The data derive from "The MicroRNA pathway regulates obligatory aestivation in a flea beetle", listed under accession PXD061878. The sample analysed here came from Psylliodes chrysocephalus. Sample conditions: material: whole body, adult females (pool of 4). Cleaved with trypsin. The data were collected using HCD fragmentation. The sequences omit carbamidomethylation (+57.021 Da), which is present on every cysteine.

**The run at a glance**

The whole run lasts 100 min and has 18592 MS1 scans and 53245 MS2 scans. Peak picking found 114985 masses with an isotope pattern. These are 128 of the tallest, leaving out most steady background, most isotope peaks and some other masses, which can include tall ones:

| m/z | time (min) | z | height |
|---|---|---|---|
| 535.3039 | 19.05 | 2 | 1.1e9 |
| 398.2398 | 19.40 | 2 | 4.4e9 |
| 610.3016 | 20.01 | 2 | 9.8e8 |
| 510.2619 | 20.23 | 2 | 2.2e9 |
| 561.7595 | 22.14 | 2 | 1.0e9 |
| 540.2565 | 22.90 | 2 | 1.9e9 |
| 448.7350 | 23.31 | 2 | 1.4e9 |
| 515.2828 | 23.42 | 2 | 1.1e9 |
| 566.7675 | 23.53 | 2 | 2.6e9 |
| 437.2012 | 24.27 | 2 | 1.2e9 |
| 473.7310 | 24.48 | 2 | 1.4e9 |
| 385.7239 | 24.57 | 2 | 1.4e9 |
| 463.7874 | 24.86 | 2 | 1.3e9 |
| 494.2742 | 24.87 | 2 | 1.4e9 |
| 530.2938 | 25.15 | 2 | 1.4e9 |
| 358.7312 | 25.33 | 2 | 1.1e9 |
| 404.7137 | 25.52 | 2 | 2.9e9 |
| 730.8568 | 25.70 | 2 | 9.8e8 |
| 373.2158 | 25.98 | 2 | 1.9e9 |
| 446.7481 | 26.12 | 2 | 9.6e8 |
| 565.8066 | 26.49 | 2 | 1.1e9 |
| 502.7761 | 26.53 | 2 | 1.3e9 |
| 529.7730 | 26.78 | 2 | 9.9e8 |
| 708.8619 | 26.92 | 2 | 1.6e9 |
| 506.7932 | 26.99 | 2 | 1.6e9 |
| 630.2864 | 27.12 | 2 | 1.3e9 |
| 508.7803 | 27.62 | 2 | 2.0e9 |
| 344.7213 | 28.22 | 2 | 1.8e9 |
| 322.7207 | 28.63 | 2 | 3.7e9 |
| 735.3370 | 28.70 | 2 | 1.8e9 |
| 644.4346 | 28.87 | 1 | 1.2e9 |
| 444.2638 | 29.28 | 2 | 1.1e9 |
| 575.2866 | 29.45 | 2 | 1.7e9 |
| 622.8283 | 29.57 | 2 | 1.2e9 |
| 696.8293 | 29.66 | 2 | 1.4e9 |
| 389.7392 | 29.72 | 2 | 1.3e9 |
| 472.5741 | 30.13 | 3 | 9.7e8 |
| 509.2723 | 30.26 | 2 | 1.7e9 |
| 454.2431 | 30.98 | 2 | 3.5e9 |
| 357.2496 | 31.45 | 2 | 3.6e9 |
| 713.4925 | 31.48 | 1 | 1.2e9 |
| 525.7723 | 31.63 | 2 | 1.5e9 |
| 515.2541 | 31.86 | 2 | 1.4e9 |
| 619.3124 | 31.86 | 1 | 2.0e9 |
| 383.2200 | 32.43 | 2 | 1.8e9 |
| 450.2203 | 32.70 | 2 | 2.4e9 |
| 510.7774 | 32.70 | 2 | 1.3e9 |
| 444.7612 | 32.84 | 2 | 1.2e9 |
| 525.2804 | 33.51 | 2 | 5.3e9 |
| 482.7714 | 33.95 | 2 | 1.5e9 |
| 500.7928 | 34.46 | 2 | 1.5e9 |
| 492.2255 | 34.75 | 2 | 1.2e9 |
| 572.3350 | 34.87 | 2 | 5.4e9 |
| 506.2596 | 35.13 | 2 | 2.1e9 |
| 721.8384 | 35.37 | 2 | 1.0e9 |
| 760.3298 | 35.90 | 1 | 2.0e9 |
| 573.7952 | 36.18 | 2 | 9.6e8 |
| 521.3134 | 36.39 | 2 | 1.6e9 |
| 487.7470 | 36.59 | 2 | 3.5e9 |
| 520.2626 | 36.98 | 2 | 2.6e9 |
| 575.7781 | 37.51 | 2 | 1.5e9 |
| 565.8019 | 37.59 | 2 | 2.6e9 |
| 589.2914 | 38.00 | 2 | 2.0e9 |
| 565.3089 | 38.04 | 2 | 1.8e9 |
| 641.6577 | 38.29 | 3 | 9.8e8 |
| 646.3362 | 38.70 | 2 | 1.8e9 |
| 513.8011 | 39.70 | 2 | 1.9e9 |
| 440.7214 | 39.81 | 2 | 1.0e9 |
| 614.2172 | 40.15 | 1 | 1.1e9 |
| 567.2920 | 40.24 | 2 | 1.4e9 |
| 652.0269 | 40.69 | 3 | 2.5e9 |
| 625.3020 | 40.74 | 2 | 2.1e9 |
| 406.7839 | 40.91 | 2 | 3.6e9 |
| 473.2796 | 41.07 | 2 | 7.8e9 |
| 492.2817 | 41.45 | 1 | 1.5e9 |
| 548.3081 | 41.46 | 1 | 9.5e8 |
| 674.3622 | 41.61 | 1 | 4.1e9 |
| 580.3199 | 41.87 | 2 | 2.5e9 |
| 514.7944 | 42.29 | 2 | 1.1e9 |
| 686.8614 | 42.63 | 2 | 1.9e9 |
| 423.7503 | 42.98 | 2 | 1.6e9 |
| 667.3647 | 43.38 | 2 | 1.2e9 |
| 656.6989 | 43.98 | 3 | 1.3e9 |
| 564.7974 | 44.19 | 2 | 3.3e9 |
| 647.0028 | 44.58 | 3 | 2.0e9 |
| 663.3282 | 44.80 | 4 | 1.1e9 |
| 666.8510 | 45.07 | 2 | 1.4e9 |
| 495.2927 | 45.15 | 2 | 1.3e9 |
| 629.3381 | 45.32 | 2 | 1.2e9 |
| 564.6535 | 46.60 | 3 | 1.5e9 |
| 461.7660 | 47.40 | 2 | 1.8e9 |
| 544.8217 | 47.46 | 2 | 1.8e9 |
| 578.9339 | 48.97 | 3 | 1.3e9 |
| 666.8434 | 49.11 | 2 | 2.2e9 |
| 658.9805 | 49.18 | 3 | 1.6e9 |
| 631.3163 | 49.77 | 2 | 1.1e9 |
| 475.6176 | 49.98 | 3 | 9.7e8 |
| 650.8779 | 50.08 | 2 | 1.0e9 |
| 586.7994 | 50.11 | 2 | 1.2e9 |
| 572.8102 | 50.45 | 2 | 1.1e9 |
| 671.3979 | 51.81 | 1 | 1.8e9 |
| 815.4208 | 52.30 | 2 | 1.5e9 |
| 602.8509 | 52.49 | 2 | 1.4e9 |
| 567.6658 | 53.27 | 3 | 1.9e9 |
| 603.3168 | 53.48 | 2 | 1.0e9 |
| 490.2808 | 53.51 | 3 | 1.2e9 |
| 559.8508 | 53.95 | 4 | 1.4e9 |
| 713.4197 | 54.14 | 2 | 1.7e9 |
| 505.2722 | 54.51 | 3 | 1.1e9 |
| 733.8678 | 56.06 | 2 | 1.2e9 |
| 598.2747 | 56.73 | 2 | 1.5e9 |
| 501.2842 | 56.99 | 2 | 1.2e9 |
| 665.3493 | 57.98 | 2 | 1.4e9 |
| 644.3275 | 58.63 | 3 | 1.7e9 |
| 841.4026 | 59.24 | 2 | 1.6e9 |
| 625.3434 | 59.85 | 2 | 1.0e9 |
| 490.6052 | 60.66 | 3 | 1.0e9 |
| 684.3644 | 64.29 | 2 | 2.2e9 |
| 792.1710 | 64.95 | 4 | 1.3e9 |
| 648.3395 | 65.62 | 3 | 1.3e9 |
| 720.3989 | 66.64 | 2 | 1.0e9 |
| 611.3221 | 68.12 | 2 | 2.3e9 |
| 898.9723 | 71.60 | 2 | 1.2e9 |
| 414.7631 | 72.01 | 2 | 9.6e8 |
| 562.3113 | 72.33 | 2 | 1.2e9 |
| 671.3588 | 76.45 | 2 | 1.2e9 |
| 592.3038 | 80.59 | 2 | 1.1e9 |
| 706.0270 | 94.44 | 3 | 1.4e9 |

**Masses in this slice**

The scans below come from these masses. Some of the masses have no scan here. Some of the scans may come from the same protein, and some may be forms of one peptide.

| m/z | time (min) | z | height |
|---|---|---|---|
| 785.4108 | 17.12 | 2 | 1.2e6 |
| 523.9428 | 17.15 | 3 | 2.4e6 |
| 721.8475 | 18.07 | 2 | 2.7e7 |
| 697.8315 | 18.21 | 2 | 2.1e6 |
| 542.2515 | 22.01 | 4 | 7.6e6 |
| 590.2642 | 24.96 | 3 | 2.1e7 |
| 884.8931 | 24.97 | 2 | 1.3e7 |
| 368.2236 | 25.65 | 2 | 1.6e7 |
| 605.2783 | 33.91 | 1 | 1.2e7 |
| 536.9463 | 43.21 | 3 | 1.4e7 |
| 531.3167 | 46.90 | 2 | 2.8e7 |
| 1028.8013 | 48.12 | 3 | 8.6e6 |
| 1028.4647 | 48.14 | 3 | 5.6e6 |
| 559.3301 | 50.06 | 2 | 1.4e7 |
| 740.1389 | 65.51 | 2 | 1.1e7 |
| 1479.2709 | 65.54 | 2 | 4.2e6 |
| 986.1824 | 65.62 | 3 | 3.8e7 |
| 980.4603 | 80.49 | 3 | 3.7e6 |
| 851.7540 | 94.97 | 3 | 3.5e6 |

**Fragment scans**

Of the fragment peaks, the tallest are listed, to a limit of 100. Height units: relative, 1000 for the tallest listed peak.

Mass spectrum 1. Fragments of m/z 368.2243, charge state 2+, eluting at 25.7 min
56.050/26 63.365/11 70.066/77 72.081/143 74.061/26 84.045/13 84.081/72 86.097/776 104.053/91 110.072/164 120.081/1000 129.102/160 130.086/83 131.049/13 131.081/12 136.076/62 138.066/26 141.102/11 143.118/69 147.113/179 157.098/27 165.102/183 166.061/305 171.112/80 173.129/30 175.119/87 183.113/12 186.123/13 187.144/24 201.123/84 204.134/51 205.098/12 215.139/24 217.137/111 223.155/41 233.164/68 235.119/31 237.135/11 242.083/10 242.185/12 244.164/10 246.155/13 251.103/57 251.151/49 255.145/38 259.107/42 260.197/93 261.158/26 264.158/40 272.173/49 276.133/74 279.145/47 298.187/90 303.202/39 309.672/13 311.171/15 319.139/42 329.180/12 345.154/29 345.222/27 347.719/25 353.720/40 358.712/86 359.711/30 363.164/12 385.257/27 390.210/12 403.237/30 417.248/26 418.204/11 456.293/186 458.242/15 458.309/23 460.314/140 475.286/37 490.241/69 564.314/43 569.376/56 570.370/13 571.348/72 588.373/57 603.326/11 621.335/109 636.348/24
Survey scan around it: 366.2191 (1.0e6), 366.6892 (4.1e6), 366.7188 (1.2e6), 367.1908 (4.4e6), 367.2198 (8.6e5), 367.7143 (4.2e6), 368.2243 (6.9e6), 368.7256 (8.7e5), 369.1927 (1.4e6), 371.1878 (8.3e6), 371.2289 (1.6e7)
Assignment: FAGSILK (confidence 90%)
Source protein: poly(ADP-ribose) glycohydrolase (PSYICH_LOCUS5615, A0A9P0CJJ8)
Fragment ions: 84.081 [imm(K-NH3)], 86.097 [imm(L/I)], 120.081 [imm(F)], 129.102 [y1-H2O], 130.086 [y1-NH3], 147.113 [y1], 173.129 [internal SI-CO], 183.113 [internal SI-H2O], 201.123 [internal SI], 242.185 [y2-H2O], 260.197 [y2], 276.133 [b3], 329.180 [internal AGSI], 345.154 [b4-H2O], 359.711 [prec-NH3++], 363.164 [b4], 458.242 [b5-H2O], 460.314 [y4], 571.348 [y6-NH3], 588.373 [y6]

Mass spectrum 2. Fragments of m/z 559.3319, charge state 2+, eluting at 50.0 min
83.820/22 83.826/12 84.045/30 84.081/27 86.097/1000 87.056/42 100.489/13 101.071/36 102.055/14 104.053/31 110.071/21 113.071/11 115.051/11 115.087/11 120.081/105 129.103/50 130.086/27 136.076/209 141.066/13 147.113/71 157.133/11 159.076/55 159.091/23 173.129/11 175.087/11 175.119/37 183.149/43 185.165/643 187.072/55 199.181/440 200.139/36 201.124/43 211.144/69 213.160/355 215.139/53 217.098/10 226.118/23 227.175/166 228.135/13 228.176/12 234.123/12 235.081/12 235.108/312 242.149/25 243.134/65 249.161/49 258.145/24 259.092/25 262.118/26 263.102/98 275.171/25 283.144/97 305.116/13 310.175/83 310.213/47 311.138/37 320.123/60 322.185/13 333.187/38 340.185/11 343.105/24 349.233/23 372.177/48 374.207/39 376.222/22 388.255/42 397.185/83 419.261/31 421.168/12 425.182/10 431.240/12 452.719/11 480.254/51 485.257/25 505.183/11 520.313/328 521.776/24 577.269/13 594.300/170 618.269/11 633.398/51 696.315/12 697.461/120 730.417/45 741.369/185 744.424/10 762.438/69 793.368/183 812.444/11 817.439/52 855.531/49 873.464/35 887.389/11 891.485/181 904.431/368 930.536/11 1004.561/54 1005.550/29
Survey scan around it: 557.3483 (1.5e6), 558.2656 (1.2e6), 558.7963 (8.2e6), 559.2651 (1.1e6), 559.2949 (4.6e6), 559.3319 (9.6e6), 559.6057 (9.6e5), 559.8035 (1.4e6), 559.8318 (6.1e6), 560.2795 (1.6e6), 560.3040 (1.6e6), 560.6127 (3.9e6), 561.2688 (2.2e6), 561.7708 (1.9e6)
Assignment: ILEEIPLYK (confidence 99%)
Source protein: PCI domain-containing protein (PSYICH_LOCUS10605, A0A9P0GHI3)
Fragment ions: 84.045 [imm(E-H2O)], 84.081 [imm(K-NH3)], 86.097 [imm(L/I)], 102.055 [imm(E)], 129.103 [y1-H2O], 130.086 [y1-NH3], 136.076 [imm(Y)], 147.113 [y1], 199.181 [a2], 227.175 [b2], 310.175 [y2], 340.185 [internal EIP], 372.177 [internal LEE], 374.207 [internal PLY], 485.257 [b4], 520.313 [y4], 633.398 [y5], 744.424 [y6-H2O], 762.438 [y6], 873.464 [y7-H2O], 891.485 [y7], 1004.561 [y8]
Probably co-isolated: VIYFNFTGR (2+), giving 175.119 [y1], 213.160 [b2], 333.187 [y3], 376.222 [b3], 480.254 [y4], 594.300 [y5], 741.369 [y6], 904.431 [y7]

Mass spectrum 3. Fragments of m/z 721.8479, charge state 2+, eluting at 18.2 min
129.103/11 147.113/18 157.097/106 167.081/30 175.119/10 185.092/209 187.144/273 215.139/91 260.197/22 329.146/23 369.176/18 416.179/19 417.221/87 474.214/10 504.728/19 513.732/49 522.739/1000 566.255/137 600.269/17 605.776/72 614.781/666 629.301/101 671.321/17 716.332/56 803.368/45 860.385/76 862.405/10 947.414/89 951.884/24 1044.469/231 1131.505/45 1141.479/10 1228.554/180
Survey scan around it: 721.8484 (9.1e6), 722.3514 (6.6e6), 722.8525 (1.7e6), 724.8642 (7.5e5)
Assignment: TIPSPSGSSPDGNAR (confidence 99%)
Source protein: Uncharacterized protein (PSYICH_LOCUS5428, A0A9P0GC42)
Fragment ions: 157.097 [internal PS-CO], 167.081 [internal PS-H2O], 175.119 [y1], 185.092 [internal PS], 187.144 [a2], 215.139 [b2], 329.146 [internal SPSG], 369.176 [internal PSPS], 416.179 [internal PSGSS], 417.221 [y4], 474.214 [y10++], 513.732 [y11-H2O++], 522.739 [y11++], 566.255 [y12++], 605.776 [y13-H2O++], 614.781 [y13++], 629.301 [y6], 671.321 [y14++], 716.332 [y7], 803.368 [y8], 860.385 [y9], 947.414 [y10], 1044.469 [y11], 1131.505 [y12], 1228.554 [y13]

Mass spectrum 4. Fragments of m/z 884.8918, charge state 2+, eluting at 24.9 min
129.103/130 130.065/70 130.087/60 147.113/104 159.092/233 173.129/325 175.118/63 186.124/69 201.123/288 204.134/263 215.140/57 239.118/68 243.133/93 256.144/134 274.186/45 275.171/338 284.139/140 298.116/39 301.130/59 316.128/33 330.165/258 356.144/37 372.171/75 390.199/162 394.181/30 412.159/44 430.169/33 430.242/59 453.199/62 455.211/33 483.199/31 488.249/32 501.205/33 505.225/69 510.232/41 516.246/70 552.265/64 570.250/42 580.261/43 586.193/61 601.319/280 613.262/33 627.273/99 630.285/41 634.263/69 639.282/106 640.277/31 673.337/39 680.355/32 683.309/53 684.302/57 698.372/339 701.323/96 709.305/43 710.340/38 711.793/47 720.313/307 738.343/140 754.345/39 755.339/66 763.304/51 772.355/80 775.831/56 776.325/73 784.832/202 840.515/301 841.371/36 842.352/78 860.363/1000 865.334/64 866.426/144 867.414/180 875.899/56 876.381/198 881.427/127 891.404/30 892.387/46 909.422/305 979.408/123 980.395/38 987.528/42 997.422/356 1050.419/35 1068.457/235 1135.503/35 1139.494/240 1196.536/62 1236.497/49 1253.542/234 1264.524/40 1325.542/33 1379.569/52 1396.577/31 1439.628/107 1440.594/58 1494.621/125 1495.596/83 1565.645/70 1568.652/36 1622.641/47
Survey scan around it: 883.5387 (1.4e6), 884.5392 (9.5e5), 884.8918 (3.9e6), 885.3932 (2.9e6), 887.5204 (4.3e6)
Assignment: SLEWNAAHPEEDDAGK (confidence 99%)
Source protein: Uncharacterized protein (PSYICH_LOCUS5428, A0A9P0GC42)
Fragment ions: 129.103 [y1-H2O], 130.087 [y1-NH3], 147.113 [y1], 159.092 [imm(W)], 173.129 [a2], 186.124 [y2-H2O], 201.123 [b2], 204.134 [y2], 215.140 [internal LE-CO], 243.133 [internal LE], 275.171 [y3], 298.116 [internal EW-H2O], 301.130 [internal WN], 316.128 [internal EW], 330.165 [b3], 356.144 [internal PEE], 390.199 [y4], 394.181 [internal NAAH], 412.159 [internal EWN-H2O], 430.169 [internal EWN], 455.211 [b8++], 488.249 [a4], 501.205 [internal EWNA], 505.225 [y5], 516.246 [b4], 570.250 [y11++], 613.262 [b5-NH3], 627.273 [y12++], 630.285 [b5], 634.263 [y6], 683.309 [b6-H2O], 684.302 [b6-NH3], 701.323 [b6], 711.793 [y13-NH3++], 720.313 [y13++], 754.345 [b7-H2O], 755.339 [b7-NH3], 763.304 [y7], 772.355 [b7], 775.831 [y14-H2O++], 776.325 [y14-NH3++], 784.832 [y14++], 841.371 [y15++], 842.352 [y8-H2O], 860.363 [y8], 876.381 [prec-NH3++], 881.427 [a8], 891.404 [b8-H2O], 892.387 [b8-NH3], 909.422 [b8], 979.408 [y9-H2O], 980.395 [y9-NH3], 997.422 [y9], 1068.457 [y10], 1135.503 [b10], 1139.494 [y11], 1236.497 [y12-NH3], 1253.542 [y12], 1379.569 [b12], 1439.628 [y13], 1494.621 [b13], 1565.645 [b14], 1568.652 [y14]

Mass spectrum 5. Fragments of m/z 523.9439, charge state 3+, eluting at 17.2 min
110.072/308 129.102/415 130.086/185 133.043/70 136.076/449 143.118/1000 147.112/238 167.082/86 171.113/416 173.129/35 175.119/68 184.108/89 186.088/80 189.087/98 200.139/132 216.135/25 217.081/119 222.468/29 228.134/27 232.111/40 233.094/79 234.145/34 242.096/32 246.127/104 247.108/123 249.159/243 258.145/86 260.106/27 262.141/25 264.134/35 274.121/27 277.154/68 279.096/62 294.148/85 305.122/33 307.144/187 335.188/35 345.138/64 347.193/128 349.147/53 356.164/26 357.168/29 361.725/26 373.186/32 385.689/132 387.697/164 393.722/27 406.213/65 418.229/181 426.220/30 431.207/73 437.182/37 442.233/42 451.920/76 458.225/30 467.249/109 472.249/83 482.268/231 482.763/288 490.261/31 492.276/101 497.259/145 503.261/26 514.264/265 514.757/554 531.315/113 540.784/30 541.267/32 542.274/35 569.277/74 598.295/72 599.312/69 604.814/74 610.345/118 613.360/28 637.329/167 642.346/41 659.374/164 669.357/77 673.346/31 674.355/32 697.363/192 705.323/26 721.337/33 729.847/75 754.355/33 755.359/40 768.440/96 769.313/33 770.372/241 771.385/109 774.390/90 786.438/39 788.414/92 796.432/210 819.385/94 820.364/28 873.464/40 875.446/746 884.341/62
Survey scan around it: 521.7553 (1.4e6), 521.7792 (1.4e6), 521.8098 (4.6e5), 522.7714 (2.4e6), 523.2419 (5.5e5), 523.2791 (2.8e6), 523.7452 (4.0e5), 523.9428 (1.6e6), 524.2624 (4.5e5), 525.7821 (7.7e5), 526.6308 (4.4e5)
Assignment: TDRPAGVVHFQQSK (confidence 99%)
Source protein: PCI domain-containing protein (PSYICH_LOCUS10605, A0A9P0GHI3)
Fragment ions: 110.072 [imm(H)], 129.102 [y1-H2O], 130.086 [y1-NH3], 147.112 [y1], 189.087 [a2], 216.135 [y2-H2O], 217.081 [b2], 228.134 [internal AGV], 234.145 [y2], 373.186 [b3], 387.697 [y6++], 451.920 [y12+++], 467.249 [b9++], 472.249 [y4-H2O], 490.261 [y4], 540.784 [b10++], 541.267 [b5], 598.295 [b6], 604.814 [b11++], 637.329 [y5], 697.363 [b7], 768.440 [a8], 774.390 [y6], 796.432 [b8], 873.464 [y7]
Probably co-isolated: AVSEQLAAEK (2+), giving 171.113 [b2], 258.145 [b3], 347.193 [y3], 418.229 [y4], 531.315 [y5], 659.374 [y6], 788.414 [y7], 875.446 [y8]

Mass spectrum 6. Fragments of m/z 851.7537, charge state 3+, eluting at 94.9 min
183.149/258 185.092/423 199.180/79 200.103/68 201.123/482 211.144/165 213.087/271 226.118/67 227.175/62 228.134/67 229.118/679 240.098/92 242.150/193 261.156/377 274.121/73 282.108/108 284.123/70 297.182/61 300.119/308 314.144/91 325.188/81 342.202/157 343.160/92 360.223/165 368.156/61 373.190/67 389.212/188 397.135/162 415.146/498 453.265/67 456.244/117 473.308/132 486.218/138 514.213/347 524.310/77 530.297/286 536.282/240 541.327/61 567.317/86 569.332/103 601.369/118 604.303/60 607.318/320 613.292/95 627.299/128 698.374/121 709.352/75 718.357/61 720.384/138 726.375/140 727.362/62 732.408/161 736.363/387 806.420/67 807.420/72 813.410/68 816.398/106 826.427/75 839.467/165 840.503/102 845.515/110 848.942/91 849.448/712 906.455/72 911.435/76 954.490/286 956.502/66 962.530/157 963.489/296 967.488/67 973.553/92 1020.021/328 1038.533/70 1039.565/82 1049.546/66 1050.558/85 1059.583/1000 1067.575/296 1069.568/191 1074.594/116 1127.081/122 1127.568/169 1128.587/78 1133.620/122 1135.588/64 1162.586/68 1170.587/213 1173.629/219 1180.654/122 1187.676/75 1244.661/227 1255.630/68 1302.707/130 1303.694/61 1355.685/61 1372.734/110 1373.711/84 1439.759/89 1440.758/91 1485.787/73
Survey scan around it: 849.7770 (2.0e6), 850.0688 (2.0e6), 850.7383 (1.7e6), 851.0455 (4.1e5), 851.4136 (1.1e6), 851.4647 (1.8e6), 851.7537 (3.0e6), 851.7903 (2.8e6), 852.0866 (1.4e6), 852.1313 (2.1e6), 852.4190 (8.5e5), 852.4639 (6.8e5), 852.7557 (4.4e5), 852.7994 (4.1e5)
Assignment: DPSDVLNDWAHDLTQLMQLVNK selected as M+1 (confidence 99%)
Source protein: PCI domain-containing protein (PSYICH_LOCUS10605, A0A9P0GHI3)
Fragment ions: 185.092 [a2], 213.087 [b2], 261.156 [y2], 282.108 [b3-H2O], 300.119 [b3], 343.160 [internal LND], 360.223 [y3], 373.190 [internal QLM], 397.135 [b4-H2O], 415.146 [b4], 473.308 [y4], 486.218 [a5], 514.213 [b5], 601.369 [y5], 627.299 [b6], 720.384 [y12++], 732.408 [y6], 848.942 [y14++], 849.448 [y14++ 13C], 906.455 [y15++], 963.489 [y16++], 973.553 [y8], 1020.021 [y17++], 1069.568 [y18++], 1074.594 [y9], 1127.081 [y19++], 1170.587 [y20++], 1187.676 [y10], 1302.707 [y11], 1439.759 [y12], 1440.758 [y12 13C]

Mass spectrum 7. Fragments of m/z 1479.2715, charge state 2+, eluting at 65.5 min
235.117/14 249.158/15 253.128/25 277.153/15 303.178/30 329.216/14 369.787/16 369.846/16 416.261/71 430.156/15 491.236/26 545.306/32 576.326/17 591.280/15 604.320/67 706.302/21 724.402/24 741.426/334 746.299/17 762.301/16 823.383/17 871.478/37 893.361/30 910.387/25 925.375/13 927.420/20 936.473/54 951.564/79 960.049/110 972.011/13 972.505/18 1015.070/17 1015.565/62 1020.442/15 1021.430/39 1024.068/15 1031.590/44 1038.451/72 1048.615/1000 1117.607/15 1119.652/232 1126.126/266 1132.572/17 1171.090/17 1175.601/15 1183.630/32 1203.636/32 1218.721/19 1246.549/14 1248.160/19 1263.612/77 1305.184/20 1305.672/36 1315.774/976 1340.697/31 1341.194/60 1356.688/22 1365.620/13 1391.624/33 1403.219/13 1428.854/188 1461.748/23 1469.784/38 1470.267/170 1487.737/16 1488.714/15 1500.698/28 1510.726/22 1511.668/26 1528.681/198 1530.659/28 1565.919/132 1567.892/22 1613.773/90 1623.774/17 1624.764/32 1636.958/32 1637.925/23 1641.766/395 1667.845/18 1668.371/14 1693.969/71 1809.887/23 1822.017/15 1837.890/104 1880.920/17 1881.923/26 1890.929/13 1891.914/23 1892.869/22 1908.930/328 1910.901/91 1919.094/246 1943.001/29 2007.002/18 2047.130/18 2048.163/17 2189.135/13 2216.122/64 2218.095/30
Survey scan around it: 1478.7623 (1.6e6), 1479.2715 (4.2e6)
Assignment: YIANEDGFQPQGAHLPVAPPIPVEIQR selected as M+1 (confidence 99%)
Source protein: Uncharacterized protein (PSYICH_LOCUS5428, A0A9P0GC42)
Fragment ions: 249.158 [a2], 277.153 [b2], 303.178 [y2], 416.261 [y3], 430.156 [internal ANED], 491.236 [internal PQGAH], 545.306 [y4], 591.280 [b5], 604.320 [internal PQGAHL], 706.302 [b6], 724.402 [y6-NH3], 741.426 [y6], 746.299 [b7-NH3], 893.361 [b8-NH3], 910.387 [b8], 951.564 [y8], 960.049 [y18++], 1015.070 [y19-H2O++], 1015.565 [y19-NH3++], 1020.442 [b9-H2O], 1021.430 [b9-NH3], 1024.068 [y19++], 1031.590 [y9-NH3], 1038.451 [b9], 1048.615 [y9], 1117.607 [y21-NH3++], 1119.652 [y10], 1126.126 [y21++], 1183.630 [y22++], 1218.721 [y11], 1246.549 [b11-NH3], 1248.160 [y23++], 1305.184 [y24++], 1315.774 [y12], 1340.697 [y25++], 1341.194 [y25++ 13C], 1391.624 [b13], 1428.854 [y13], 1469.784 [prec-H2O++], 1470.267 [prec-NH3++], 1511.668 [b14-NH3], 1528.681 [b14], 1565.919 [y14], 1613.773 [a15], 1623.774 [b15-H2O], 1624.764 [b15-NH3], 1636.958 [y15], 1641.766 [b15], 1693.969 [y16], 1809.887 [a17], 1822.017 [y17], 1837.890 [b17], 1880.920 [a18], 1881.923 [a18 13C], 1890.929 [b18-H2O], 1891.914 [b18-NH3], 1908.930 [b18], 1919.094 [y18], 2047.130 [y19], 2216.122 [b21]

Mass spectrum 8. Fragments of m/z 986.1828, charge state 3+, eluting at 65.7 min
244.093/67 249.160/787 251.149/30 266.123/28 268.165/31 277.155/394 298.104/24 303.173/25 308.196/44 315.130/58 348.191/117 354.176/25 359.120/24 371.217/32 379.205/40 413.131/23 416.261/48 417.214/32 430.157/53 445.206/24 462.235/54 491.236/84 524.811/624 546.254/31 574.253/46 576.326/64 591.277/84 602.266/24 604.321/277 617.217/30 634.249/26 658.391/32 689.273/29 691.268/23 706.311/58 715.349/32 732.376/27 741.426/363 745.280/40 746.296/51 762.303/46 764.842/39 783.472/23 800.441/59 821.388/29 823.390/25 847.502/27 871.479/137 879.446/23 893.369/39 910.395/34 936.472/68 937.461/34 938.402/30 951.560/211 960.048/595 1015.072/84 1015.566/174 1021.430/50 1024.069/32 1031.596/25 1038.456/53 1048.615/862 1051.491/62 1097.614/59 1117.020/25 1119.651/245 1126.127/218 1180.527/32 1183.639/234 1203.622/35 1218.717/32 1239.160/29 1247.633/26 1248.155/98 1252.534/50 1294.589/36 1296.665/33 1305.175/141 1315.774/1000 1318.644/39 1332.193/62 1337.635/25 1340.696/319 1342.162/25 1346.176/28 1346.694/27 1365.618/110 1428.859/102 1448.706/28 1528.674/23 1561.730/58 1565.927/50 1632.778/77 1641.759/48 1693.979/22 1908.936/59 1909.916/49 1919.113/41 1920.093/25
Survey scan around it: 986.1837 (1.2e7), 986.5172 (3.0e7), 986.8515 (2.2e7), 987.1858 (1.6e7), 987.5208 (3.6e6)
Assignment: YIANEDGFQPQGAHLPVAPPIPVEIQR (confidence 99%)
Source protein: Uncharacterized protein (PSYICH_LOCUS5428, A0A9P0GC42)
Fragment ions: 244.093 [internal NE], 249.160 [a2], 251.149 [internal HL], 266.123 [internal GAH], 268.165 [internal PVA], 277.155 [b2], 308.196 [internal PPI], 315.130 [internal ANE], 348.191 [b3], 354.176 [internal QPQ], 359.120 [internal NED], 371.217 [y6++], 416.261 [y3], 430.157 [internal ANED], 445.206 [b4-NH3], 462.235 [b4], 491.236 [internal PQGAH], 524.811 [y9++], 574.253 [b5-NH3], 591.277 [b5], 604.321 [internal PQGAHL], 658.391 [y12++], 689.273 [b6-NH3], 706.311 [b6], 741.426 [y6], 746.296 [b7-NH3], 764.842 [b14++], 783.472 [y14++], 821.388 [b15++], 847.502 [y16++], 893.369 [b8-NH3], 910.395 [b8], 951.560 [y8], 960.048 [y18++], 1015.072 [y19-H2O++], 1015.566 [y19-NH3++], 1021.430 [b9-NH3], 1024.069 [y19++], 1031.596 [y9-NH3], 1038.456 [b9], 1048.615 [y9], 1097.614 [y20++], 1119.651 [y10], 1126.127 [y21++], 1183.639 [y22++], 1218.717 [y11], 1239.160 [y23-H2O++], 1248.155 [y23++], 1296.665 [y24-NH3++], 1305.175 [y24++], 1315.774 [y12], 1332.193 [y25-NH3++], 1340.696 [y25++], 1428.859 [y13], 1528.674 [b14], 1565.927 [y14], 1641.759 [b15], 1693.979 [y16], 1908.936 [b18]

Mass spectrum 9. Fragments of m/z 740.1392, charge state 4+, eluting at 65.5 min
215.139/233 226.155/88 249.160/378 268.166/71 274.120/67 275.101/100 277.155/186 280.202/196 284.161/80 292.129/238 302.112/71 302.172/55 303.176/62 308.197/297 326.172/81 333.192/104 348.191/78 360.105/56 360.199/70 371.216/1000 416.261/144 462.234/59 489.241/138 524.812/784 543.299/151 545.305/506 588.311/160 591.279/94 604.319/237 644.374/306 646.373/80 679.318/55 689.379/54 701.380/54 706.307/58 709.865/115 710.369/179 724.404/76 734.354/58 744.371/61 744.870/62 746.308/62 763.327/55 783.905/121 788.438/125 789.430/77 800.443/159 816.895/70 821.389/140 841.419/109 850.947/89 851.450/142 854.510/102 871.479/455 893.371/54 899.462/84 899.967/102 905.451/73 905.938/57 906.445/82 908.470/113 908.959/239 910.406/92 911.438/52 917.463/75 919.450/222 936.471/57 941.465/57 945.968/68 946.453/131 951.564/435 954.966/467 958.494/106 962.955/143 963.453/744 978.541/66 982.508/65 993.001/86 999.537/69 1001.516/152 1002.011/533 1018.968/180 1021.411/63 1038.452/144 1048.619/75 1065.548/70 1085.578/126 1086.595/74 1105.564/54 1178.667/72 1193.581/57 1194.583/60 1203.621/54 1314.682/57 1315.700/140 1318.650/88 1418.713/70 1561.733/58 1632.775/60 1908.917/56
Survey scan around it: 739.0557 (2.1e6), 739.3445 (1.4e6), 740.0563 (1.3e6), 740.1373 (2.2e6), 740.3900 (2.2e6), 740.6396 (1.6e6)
Assignment: YIANEDGFQPQGAHLPVAPPIPVEIQR selected as M+1 (confidence 99%)
Source protein: Uncharacterized protein (PSYICH_LOCUS5428, A0A9P0GC42)
Fragment ions: 249.160 [a2], 268.166 [internal PVA], 277.155 [b2], 303.176 [y2], 308.197 [internal PPI], 326.172 [internal PVE], 348.191 [b3], 371.216 [y6++], 416.261 [y3], 462.234 [b4], 524.812 [y9++], 545.305 [y4], 591.279 [b5], 604.319 [internal PQGAHL], 644.374 [y5], 706.307 [b6], 724.404 [y6-NH3], 746.308 [b7-NH3], 763.327 [b7], 789.430 [y22+++], 821.389 [b15++], 854.510 [y7], 893.371 [b8-NH3], 919.450 [b17++], 945.968 [b18-H2O++], 946.453 [b18-NH3++], 951.564 [y8], 954.966 [b18++], 1038.452 [b9], 1048.619 [y9], 1908.917 [b18]

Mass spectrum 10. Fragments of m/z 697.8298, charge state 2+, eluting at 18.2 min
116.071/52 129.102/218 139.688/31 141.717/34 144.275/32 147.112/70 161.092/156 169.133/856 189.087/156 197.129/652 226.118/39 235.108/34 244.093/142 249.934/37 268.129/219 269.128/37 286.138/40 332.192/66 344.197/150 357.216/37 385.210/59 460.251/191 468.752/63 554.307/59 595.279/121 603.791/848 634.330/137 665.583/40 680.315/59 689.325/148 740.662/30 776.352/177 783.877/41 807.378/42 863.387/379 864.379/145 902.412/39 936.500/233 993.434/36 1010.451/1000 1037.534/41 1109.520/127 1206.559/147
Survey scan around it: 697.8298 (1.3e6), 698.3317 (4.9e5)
Assignment: STPVFSSNDQGQK (confidence 99%)
Source protein: PCI domain-containing protein (PSYICH_LOCUS10605, A0A9P0GHI3)
Fragment ions: 129.102 [y1-H2O], 147.112 [y1], 161.092 [a2], 169.133 [internal PV-CO], 189.087 [b2], 197.129 [internal PV], 235.108 [internal FS], 244.093 [internal DQ], 268.129 [b3-H2O], 286.138 [b3], 332.192 [y3], 344.197 [internal PVF], 385.210 [b4], 460.251 [y4], 595.279 [y11-NH3++], 603.791 [y11++], 689.325 [y6], 776.352 [y7], 863.387 [y8], 993.434 [y9-NH3], 1010.451 [y9], 1109.520 [y10], 1206.559 [y11]

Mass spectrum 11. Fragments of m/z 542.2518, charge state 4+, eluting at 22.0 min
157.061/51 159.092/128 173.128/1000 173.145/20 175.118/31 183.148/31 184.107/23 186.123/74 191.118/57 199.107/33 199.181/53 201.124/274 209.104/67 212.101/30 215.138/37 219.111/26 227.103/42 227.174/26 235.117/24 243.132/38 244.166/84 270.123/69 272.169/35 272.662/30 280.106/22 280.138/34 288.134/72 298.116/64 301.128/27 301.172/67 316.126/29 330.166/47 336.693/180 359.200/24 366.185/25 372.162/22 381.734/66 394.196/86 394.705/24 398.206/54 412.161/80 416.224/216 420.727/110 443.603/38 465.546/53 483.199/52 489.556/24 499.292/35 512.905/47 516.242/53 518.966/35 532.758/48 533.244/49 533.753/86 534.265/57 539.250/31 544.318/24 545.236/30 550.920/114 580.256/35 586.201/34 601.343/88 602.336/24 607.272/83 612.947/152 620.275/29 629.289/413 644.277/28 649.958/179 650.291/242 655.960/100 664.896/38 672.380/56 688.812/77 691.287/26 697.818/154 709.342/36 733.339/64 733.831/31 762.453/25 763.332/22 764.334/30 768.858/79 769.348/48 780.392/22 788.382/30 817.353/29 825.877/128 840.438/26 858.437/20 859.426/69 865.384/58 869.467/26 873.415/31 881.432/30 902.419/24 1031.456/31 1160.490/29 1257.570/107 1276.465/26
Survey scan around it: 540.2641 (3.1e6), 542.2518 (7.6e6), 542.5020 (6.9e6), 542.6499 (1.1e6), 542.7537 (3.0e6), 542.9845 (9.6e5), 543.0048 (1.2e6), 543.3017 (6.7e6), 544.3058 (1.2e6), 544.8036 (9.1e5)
Compared with scan 4, the neutral mass is about 397.21 Da heavier. Shared peaks include that scan's b2, b3 and b4. Shifted by that mass: scan 4's y1 to 544.318 (y5 here), y2 to 601.343 (y6 here), y3 to 672.380 (y7 here), y5 to 902.419 (y9 here), y6 to 1031.456 (y10 here).
Assignment: SLEWNAAHPEEDDAGKGSPR (confidence 99%)
Source protein: Uncharacterized protein (PSYICH_LOCUS5428, A0A9P0GC42)
Fragment ions: 159.092 [imm(W)], 173.128 [a2], 175.118 [y1], 186.123 [internal GK], 199.107 [internal PE-CO], 201.124 [b2], 209.104 [internal AH], 215.138 [internal LE-CO], 227.103 [internal PE], 235.117 [internal HP], 243.132 [internal LE], 272.169 [y2], 272.662 [y5++], 280.138 [internal AAH], 288.134 [internal EW-CO], 298.116 [internal EW-H2O], 301.128 [internal WN], 301.172 [y6++], 316.126 [internal EW], 330.166 [b3], 336.693 [y7++], 359.200 [y3], 416.224 [y4], 465.546 [y13+++], 512.905 [y15+++], 516.242 [b4], 544.318 [y5], 550.920 [y16+++], 586.201 [internal PEEDD], 601.343 [y6], 612.947 [y17+++], 620.275 [y12-H2O++], 629.289 [y12++], 655.960 [y18+++], 672.380 [y7], 688.812 [y13-H2O++], 697.818 [y13++], 733.339 [y14++], 768.858 [y15++], 817.353 [y16-NH3++], 825.877 [y16++], 902.419 [y9], 1031.456 [y10], 1257.570 [y12]

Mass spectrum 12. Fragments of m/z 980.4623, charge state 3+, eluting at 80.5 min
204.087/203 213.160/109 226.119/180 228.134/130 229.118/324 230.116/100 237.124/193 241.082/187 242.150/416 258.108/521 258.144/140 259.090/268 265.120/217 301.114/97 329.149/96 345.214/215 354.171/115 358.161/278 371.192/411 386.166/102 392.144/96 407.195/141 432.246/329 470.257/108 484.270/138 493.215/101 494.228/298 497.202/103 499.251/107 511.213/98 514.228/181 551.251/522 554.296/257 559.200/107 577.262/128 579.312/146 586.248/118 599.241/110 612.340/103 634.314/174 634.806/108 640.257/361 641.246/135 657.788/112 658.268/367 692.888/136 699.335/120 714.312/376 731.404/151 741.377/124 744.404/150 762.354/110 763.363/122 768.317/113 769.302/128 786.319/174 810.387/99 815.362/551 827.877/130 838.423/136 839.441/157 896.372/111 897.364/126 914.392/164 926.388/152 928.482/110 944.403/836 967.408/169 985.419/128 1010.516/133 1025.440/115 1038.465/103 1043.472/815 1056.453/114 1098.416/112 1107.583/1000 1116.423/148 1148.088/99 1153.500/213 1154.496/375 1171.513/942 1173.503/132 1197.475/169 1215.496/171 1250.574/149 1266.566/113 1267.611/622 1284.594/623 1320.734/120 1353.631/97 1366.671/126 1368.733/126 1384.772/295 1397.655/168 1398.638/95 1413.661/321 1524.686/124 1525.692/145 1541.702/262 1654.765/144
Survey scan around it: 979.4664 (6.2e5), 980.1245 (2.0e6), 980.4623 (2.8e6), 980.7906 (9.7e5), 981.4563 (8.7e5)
Assignment: EEEGNVQQAADIIQELQVETYGSMEK selected as M+1 (confidence 99%)
Source protein: PCI domain-containing protein (PSYICH_LOCUS10605, A0A9P0GHI3)
Fragment ions: 228.134 [internal VQ], 229.118 [internal DI], 230.116 [internal QE-CO], 237.124 [internal TY-CO], 241.082 [b2-H2O], 242.150 [internal IQ], 258.108 [internal QE], 258.144 [y2-H2O], 259.090 [b2], 265.120 [internal TY], 301.114 [internal EGN], 371.192 [internal IQE], 386.166 [internal QAAD], 407.195 [y3], 470.257 [internal DIIQ], 494.228 [y4], 499.251 [internal QELQ], 551.251 [y5], 559.200 [b5], 577.262 [y10-H2O++], 640.257 [b6-H2O], 641.246 [b6-NH3], 658.268 [b6], 714.312 [y6], 762.354 [y13-H2O++], 768.317 [b7-H2O], 769.302 [b7-NH3], 786.319 [b7], 815.362 [y7], 896.372 [b8-H2O], 897.364 [b8-NH3], 914.392 [b8], 926.388 [y8-H2O], 944.403 [y8], 967.408 [b9-H2O], 985.419 [b9], 1038.465 [b10-H2O], 1043.472 [y9], 1056.453 [b10], 1153.500 [y10-H2O], 1154.496 [y10-NH3], 1171.513 [y10], 1266.566 [b12-H2O], 1267.611 [y11-NH3], 1284.594 [b12], 1397.655 [b13], 1413.661 [y12], 1524.686 [y13-NH3], 1525.692 [b14], 1541.702 [y13], 1654.765 [b15]

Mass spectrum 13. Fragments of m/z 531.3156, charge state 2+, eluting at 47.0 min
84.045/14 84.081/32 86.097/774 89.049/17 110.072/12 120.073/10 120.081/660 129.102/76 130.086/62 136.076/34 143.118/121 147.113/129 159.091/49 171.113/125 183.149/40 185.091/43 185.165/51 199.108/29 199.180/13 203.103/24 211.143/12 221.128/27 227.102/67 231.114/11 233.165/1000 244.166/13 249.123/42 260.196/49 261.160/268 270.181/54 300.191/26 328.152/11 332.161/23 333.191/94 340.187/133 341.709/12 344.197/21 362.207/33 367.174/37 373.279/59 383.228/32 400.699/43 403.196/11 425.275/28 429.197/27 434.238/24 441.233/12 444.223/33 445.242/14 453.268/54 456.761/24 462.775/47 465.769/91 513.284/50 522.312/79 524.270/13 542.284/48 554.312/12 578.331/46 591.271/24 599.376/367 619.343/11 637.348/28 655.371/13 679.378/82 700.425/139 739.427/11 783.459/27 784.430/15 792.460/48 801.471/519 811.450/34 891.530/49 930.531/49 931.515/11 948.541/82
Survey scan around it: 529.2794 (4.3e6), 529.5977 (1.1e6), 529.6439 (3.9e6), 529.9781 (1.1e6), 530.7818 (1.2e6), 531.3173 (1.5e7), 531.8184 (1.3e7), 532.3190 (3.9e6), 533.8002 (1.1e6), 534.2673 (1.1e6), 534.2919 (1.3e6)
Assignment: LFTTPELIK (confidence 99%)
Source protein: PCI domain-containing protein (PSYICH_LOCUS10605, A0A9P0GHI3)
Fragment ions: 84.045 [imm(E-H2O)], 84.081 [imm(K-NH3)], 86.097 [imm(L/I)], 120.081 [imm(F)], 129.102 [y1-H2O], 130.086 [y1-NH3], 147.113 [y1], 185.091 [internal TT-H2O], 199.108 [internal TP], 203.103 [internal TT], 221.128 [internal FT-CO], 227.102 [internal PE], 231.114 [internal FT-H2O], 233.165 [a2], 249.123 [internal FT], 260.196 [y2], 261.160 [b2], 300.191 [y5++], 328.152 [internal TPE], 340.187 [internal PEL], 341.709 [y6-H2O++], 344.197 [b3-H2O], 362.207 [b3], 373.279 [y3], 429.197 [internal TTPE], 441.233 [internal TPEL], 445.242 [b4-H2O], 453.268 [internal PELI], 465.769 [y8-H2O++], 522.312 [prec-H2O++], 599.376 [y5], 700.425 [y6], 783.459 [y7-H2O], 784.430 [b7-H2O], 801.471 [y7], 930.531 [y8-H2O], 931.515 [y8-NH3], 948.541 [y8]
Probably co-isolated: AVVLTGFGGLK (2+), giving 171.113 [b2], 270.181 [b3], 578.331 [y6], 679.378 [y7], 792.460 [y8], 891.530 [y9]

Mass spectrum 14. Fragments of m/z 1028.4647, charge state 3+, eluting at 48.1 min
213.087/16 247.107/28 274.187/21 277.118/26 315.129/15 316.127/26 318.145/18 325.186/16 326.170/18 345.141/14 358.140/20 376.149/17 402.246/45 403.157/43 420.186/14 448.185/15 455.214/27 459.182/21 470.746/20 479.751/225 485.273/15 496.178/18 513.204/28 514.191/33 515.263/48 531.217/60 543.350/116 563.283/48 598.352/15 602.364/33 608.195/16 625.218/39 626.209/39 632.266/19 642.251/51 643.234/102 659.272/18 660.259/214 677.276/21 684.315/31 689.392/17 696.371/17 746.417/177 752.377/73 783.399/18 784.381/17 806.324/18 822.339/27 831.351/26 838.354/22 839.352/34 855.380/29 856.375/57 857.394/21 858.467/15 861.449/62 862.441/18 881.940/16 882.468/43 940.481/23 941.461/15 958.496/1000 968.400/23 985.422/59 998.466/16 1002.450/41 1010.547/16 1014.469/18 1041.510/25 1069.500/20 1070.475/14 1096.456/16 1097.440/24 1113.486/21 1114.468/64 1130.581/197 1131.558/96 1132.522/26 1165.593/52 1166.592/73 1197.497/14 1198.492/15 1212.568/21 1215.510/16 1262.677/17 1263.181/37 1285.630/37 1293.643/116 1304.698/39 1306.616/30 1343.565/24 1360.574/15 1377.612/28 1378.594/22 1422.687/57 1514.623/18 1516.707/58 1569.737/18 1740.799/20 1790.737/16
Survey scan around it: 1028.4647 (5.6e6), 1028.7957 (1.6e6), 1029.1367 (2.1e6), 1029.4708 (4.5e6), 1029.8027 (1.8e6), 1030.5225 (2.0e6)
Assignment: NSNSQEPVEETQGNFEYTAPDGSSIQVR (confidence 99%)
Source protein: Uncharacterized protein (PSYICH_LOCUS5428, A0A9P0GC42)
Fragment ions: 213.087 [internal PD], 274.187 [y2], 277.118 [internal FE], 316.127 [b3], 326.170 [internal EPV], 345.141 [internal SQE], 402.246 [y3], 403.157 [b4], 448.185 [internal GNFE], 455.214 [internal EPVE], 459.182 [internal NSQE], 470.746 [y9-H2O++], 479.751 [y9++], 513.204 [b5-H2O], 514.191 [b5-NH3], 515.263 [y10++], 531.217 [b5], 602.364 [y5], 632.266 [a6], 642.251 [b6-H2O], 643.234 [b6-NH3], 660.259 [b6], 684.315 [internal PVEETQ], 689.392 [y6], 746.417 [y7], 839.352 [b8-NH3], 856.375 [b8], 861.449 [y8], 940.481 [y9-H2O], 941.461 [y9-NH3], 958.496 [y9], 968.400 [b9-NH3], 985.422 [b9], 1096.456 [b10-H2O], 1097.440 [b10-NH3], 1114.468 [b10], 1130.581 [y11], 1197.497 [b11-H2O], 1198.492 [b11-NH3], 1212.568 [y22++], 1215.510 [b11], 1293.643 [y12], 1343.565 [b12], 1422.687 [y13], 1514.623 [b14], 1569.737 [y14], 1740.799 [y16], 1790.737 [b16]

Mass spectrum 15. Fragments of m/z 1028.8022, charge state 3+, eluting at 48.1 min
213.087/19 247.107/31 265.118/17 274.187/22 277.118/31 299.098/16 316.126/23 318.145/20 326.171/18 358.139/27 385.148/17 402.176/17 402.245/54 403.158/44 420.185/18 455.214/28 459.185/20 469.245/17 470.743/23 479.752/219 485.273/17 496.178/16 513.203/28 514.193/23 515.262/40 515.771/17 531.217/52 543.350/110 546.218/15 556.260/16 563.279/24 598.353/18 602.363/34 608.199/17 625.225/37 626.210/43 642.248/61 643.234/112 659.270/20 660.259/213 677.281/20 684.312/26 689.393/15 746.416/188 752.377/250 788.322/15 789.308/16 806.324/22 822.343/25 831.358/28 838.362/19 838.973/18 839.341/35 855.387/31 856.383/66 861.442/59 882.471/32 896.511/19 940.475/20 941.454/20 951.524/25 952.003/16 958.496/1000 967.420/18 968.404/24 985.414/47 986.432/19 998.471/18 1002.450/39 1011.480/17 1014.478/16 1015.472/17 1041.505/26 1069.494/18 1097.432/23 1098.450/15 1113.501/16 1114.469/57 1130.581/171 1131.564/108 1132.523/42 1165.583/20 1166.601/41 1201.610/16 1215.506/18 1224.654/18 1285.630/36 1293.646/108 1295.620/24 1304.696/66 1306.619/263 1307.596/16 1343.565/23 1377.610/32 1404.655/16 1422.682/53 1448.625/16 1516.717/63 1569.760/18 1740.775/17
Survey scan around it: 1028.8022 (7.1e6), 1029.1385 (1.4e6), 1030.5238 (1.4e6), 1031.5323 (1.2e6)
Assignment: NSNSQEPVEETQGNFEYTAPDGSSIQVR selected as M+1 (confidence 99%)
Source protein: Uncharacterized protein (PSYICH_LOCUS5428, A0A9P0GC42)
Fragment ions: 213.087 [internal PD], 247.107 [internal YT-H2O], 265.118 [internal YT], 274.187 [y2], 277.118 [internal FE], 299.098 [b3-NH3], 316.126 [b3], 326.171 [internal EPV], 385.148 [b4-H2O], 402.245 [y3], 403.158 [b4], 455.214 [internal EPVE], 459.185 [internal NSQE], 470.743 [y9-H2O++], 479.752 [y9++], 513.203 [b5-H2O], 514.193 [b5-NH3], 531.217 [b5], 556.260 [internal PVEET], 602.363 [y5], 642.248 [b6-H2O], 643.234 [b6-NH3], 660.259 [b6], 689.393 [y6], 746.416 [y7], 838.362 [b8-H2O], 856.383 [b8], 861.442 [y8], 940.475 [y9-H2O], 958.496 [y9], 967.420 [b9-H2O], 968.404 [b9-NH3], 985.414 [b9], 1097.432 [b10-NH3], 1114.469 [b10], 1130.581 [y11], 1215.506 [b11], 1293.646 [y12], 1343.565 [b12], 1422.682 [y13], 1569.760 [y14]

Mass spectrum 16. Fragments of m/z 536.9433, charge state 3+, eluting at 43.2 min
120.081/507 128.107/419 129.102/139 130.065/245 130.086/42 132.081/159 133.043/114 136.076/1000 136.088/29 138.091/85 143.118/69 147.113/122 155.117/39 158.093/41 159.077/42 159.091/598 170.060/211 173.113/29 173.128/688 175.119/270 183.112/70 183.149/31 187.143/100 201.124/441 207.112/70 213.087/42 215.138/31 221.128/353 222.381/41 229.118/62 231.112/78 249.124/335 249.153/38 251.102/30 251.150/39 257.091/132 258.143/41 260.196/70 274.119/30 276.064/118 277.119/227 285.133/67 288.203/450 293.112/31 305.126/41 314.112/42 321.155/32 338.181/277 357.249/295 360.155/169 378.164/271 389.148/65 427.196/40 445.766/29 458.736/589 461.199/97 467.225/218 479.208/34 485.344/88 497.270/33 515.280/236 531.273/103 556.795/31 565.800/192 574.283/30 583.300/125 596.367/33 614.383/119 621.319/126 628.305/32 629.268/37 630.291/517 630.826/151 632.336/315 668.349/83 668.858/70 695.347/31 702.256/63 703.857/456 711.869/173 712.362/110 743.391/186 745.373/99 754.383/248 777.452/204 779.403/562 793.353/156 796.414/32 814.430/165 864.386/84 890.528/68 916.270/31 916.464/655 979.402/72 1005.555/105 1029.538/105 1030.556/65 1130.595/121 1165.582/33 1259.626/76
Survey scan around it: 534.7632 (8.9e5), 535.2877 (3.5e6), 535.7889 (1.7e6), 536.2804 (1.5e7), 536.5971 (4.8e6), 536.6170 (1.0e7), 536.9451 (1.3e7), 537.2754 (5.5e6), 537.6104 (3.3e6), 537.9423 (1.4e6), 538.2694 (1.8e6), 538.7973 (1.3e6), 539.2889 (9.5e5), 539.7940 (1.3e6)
Assignment: WSGLCDLYEKPLK (confidence 99%)
Source protein: PCI domain-containing protein (PSYICH_LOCUS10605, A0A9P0GHI3)
Fragment ions: 129.102 [y1-H2O], 130.086 [y1-NH3], 133.043 [imm(C(cam))], 136.076 [imm(Y)], 147.113 [y1], 159.091 [imm(W)], 258.143 [internal SGL], 260.196 [y2], 274.119 [b2], 357.249 [y3], 389.148 [internal LCD], 445.766 [y7++], 485.344 [y4], 531.273 [prec-NH3+++], 583.300 [y9++], 596.367 [y5-H2O], 614.383 [y5], 630.826 [y10-H2O++], 668.349 [y11++], 711.869 [y12++], 777.452 [y6], 890.528 [y7], 1005.555 [y8], 1165.582 [y9]
Probably co-isolated: VTFETIHFTNEIR (3+), giving 175.119 [y1], 201.124 [b2], 288.203 [y2], 632.336 [y5], 779.403 [y6], 916.464 [y7], 1029.538 [y8], 1130.595 [y9], 1259.626 [y10]

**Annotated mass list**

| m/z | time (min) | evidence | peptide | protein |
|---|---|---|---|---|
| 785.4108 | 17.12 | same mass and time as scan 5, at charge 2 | TDRPAGVVHFQQSK | PCI domain-containing protein (A0A9P0GHI3) |
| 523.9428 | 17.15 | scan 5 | TDRPAGVVHFQQSK | PCI domain-containing protein (A0A9P0GHI3) |
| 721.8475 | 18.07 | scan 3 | TIPSPSGSSPDGNAR | Uncharacterized protein (A0A9P0GC42) |
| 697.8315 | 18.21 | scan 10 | STPVFSSNDQGQK | PCI domain-containing protein (A0A9P0GHI3) |
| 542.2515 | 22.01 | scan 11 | SLEWNAAHPEEDDAGKGSPR | Uncharacterized protein (A0A9P0GC42) |
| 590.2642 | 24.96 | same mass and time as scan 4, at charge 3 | SLEWNAAHPEEDDAGK | Uncharacterized protein (A0A9P0GC42) |
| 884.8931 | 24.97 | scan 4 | SLEWNAAHPEEDDAGK | Uncharacterized protein (A0A9P0GC42) |
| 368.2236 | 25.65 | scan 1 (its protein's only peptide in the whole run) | FAGSILK | poly(ADP-ribose) glycohydrolase (A0A9P0CJJ8) (rests on one peptide) |
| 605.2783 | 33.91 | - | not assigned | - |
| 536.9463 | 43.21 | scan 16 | WSGLCDLYEKPLK | PCI domain-containing protein (A0A9P0GHI3) |
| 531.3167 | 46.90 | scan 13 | LFTTPELIK | PCI domain-containing protein (A0A9P0GHI3) |
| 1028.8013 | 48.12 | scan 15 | NSNSQEPVEETQGNFEYTAPDGSSIQVR selected as M+1 | Uncharacterized protein (A0A9P0GC42) |
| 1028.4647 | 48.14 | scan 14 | NSNSQEPVEETQGNFEYTAPDGSSIQVR | Uncharacterized protein (A0A9P0GC42) |
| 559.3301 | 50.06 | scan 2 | ILEEIPLYK | PCI domain-containing protein (A0A9P0GHI3) |
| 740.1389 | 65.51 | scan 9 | YIANEDGFQPQGAHLPVAPPIPVEIQR selected as M+1 | Uncharacterized protein (A0A9P0GC42) |
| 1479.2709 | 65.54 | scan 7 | YIANEDGFQPQGAHLPVAPPIPVEIQR selected as M+1 | Uncharacterized protein (A0A9P0GC42) |
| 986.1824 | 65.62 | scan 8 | YIANEDGFQPQGAHLPVAPPIPVEIQR | Uncharacterized protein (A0A9P0GC42) |
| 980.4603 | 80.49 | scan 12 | EEEGNVQQAADIIQELQVETYGSMEK selected as M+1 | PCI domain-containing protein (A0A9P0GHI3) |
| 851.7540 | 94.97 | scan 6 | DPSDVLNDWAHDLTQLMQLVNK selected as M+1 | PCI domain-containing protein (A0A9P0GHI3) |

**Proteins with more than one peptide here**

- Scans 2, 5, 6, 10, 12, 13 and 16: 7 peptides of PCI domain-containing protein (PSYICH_LOCUS10605, A0A9P0GHI3). These scans cover residues 152-177, 293-301, 306-340 and 397-432 of its 452 residues.
- Scans 3, 4, 7, 8, 9, 11, 14 and 15: 5 peptides of Uncharacterized protein (PSYICH_LOCUS5428, A0A9P0GC42). These scans cover residues 22-36 and 70-144 of its 146 residues.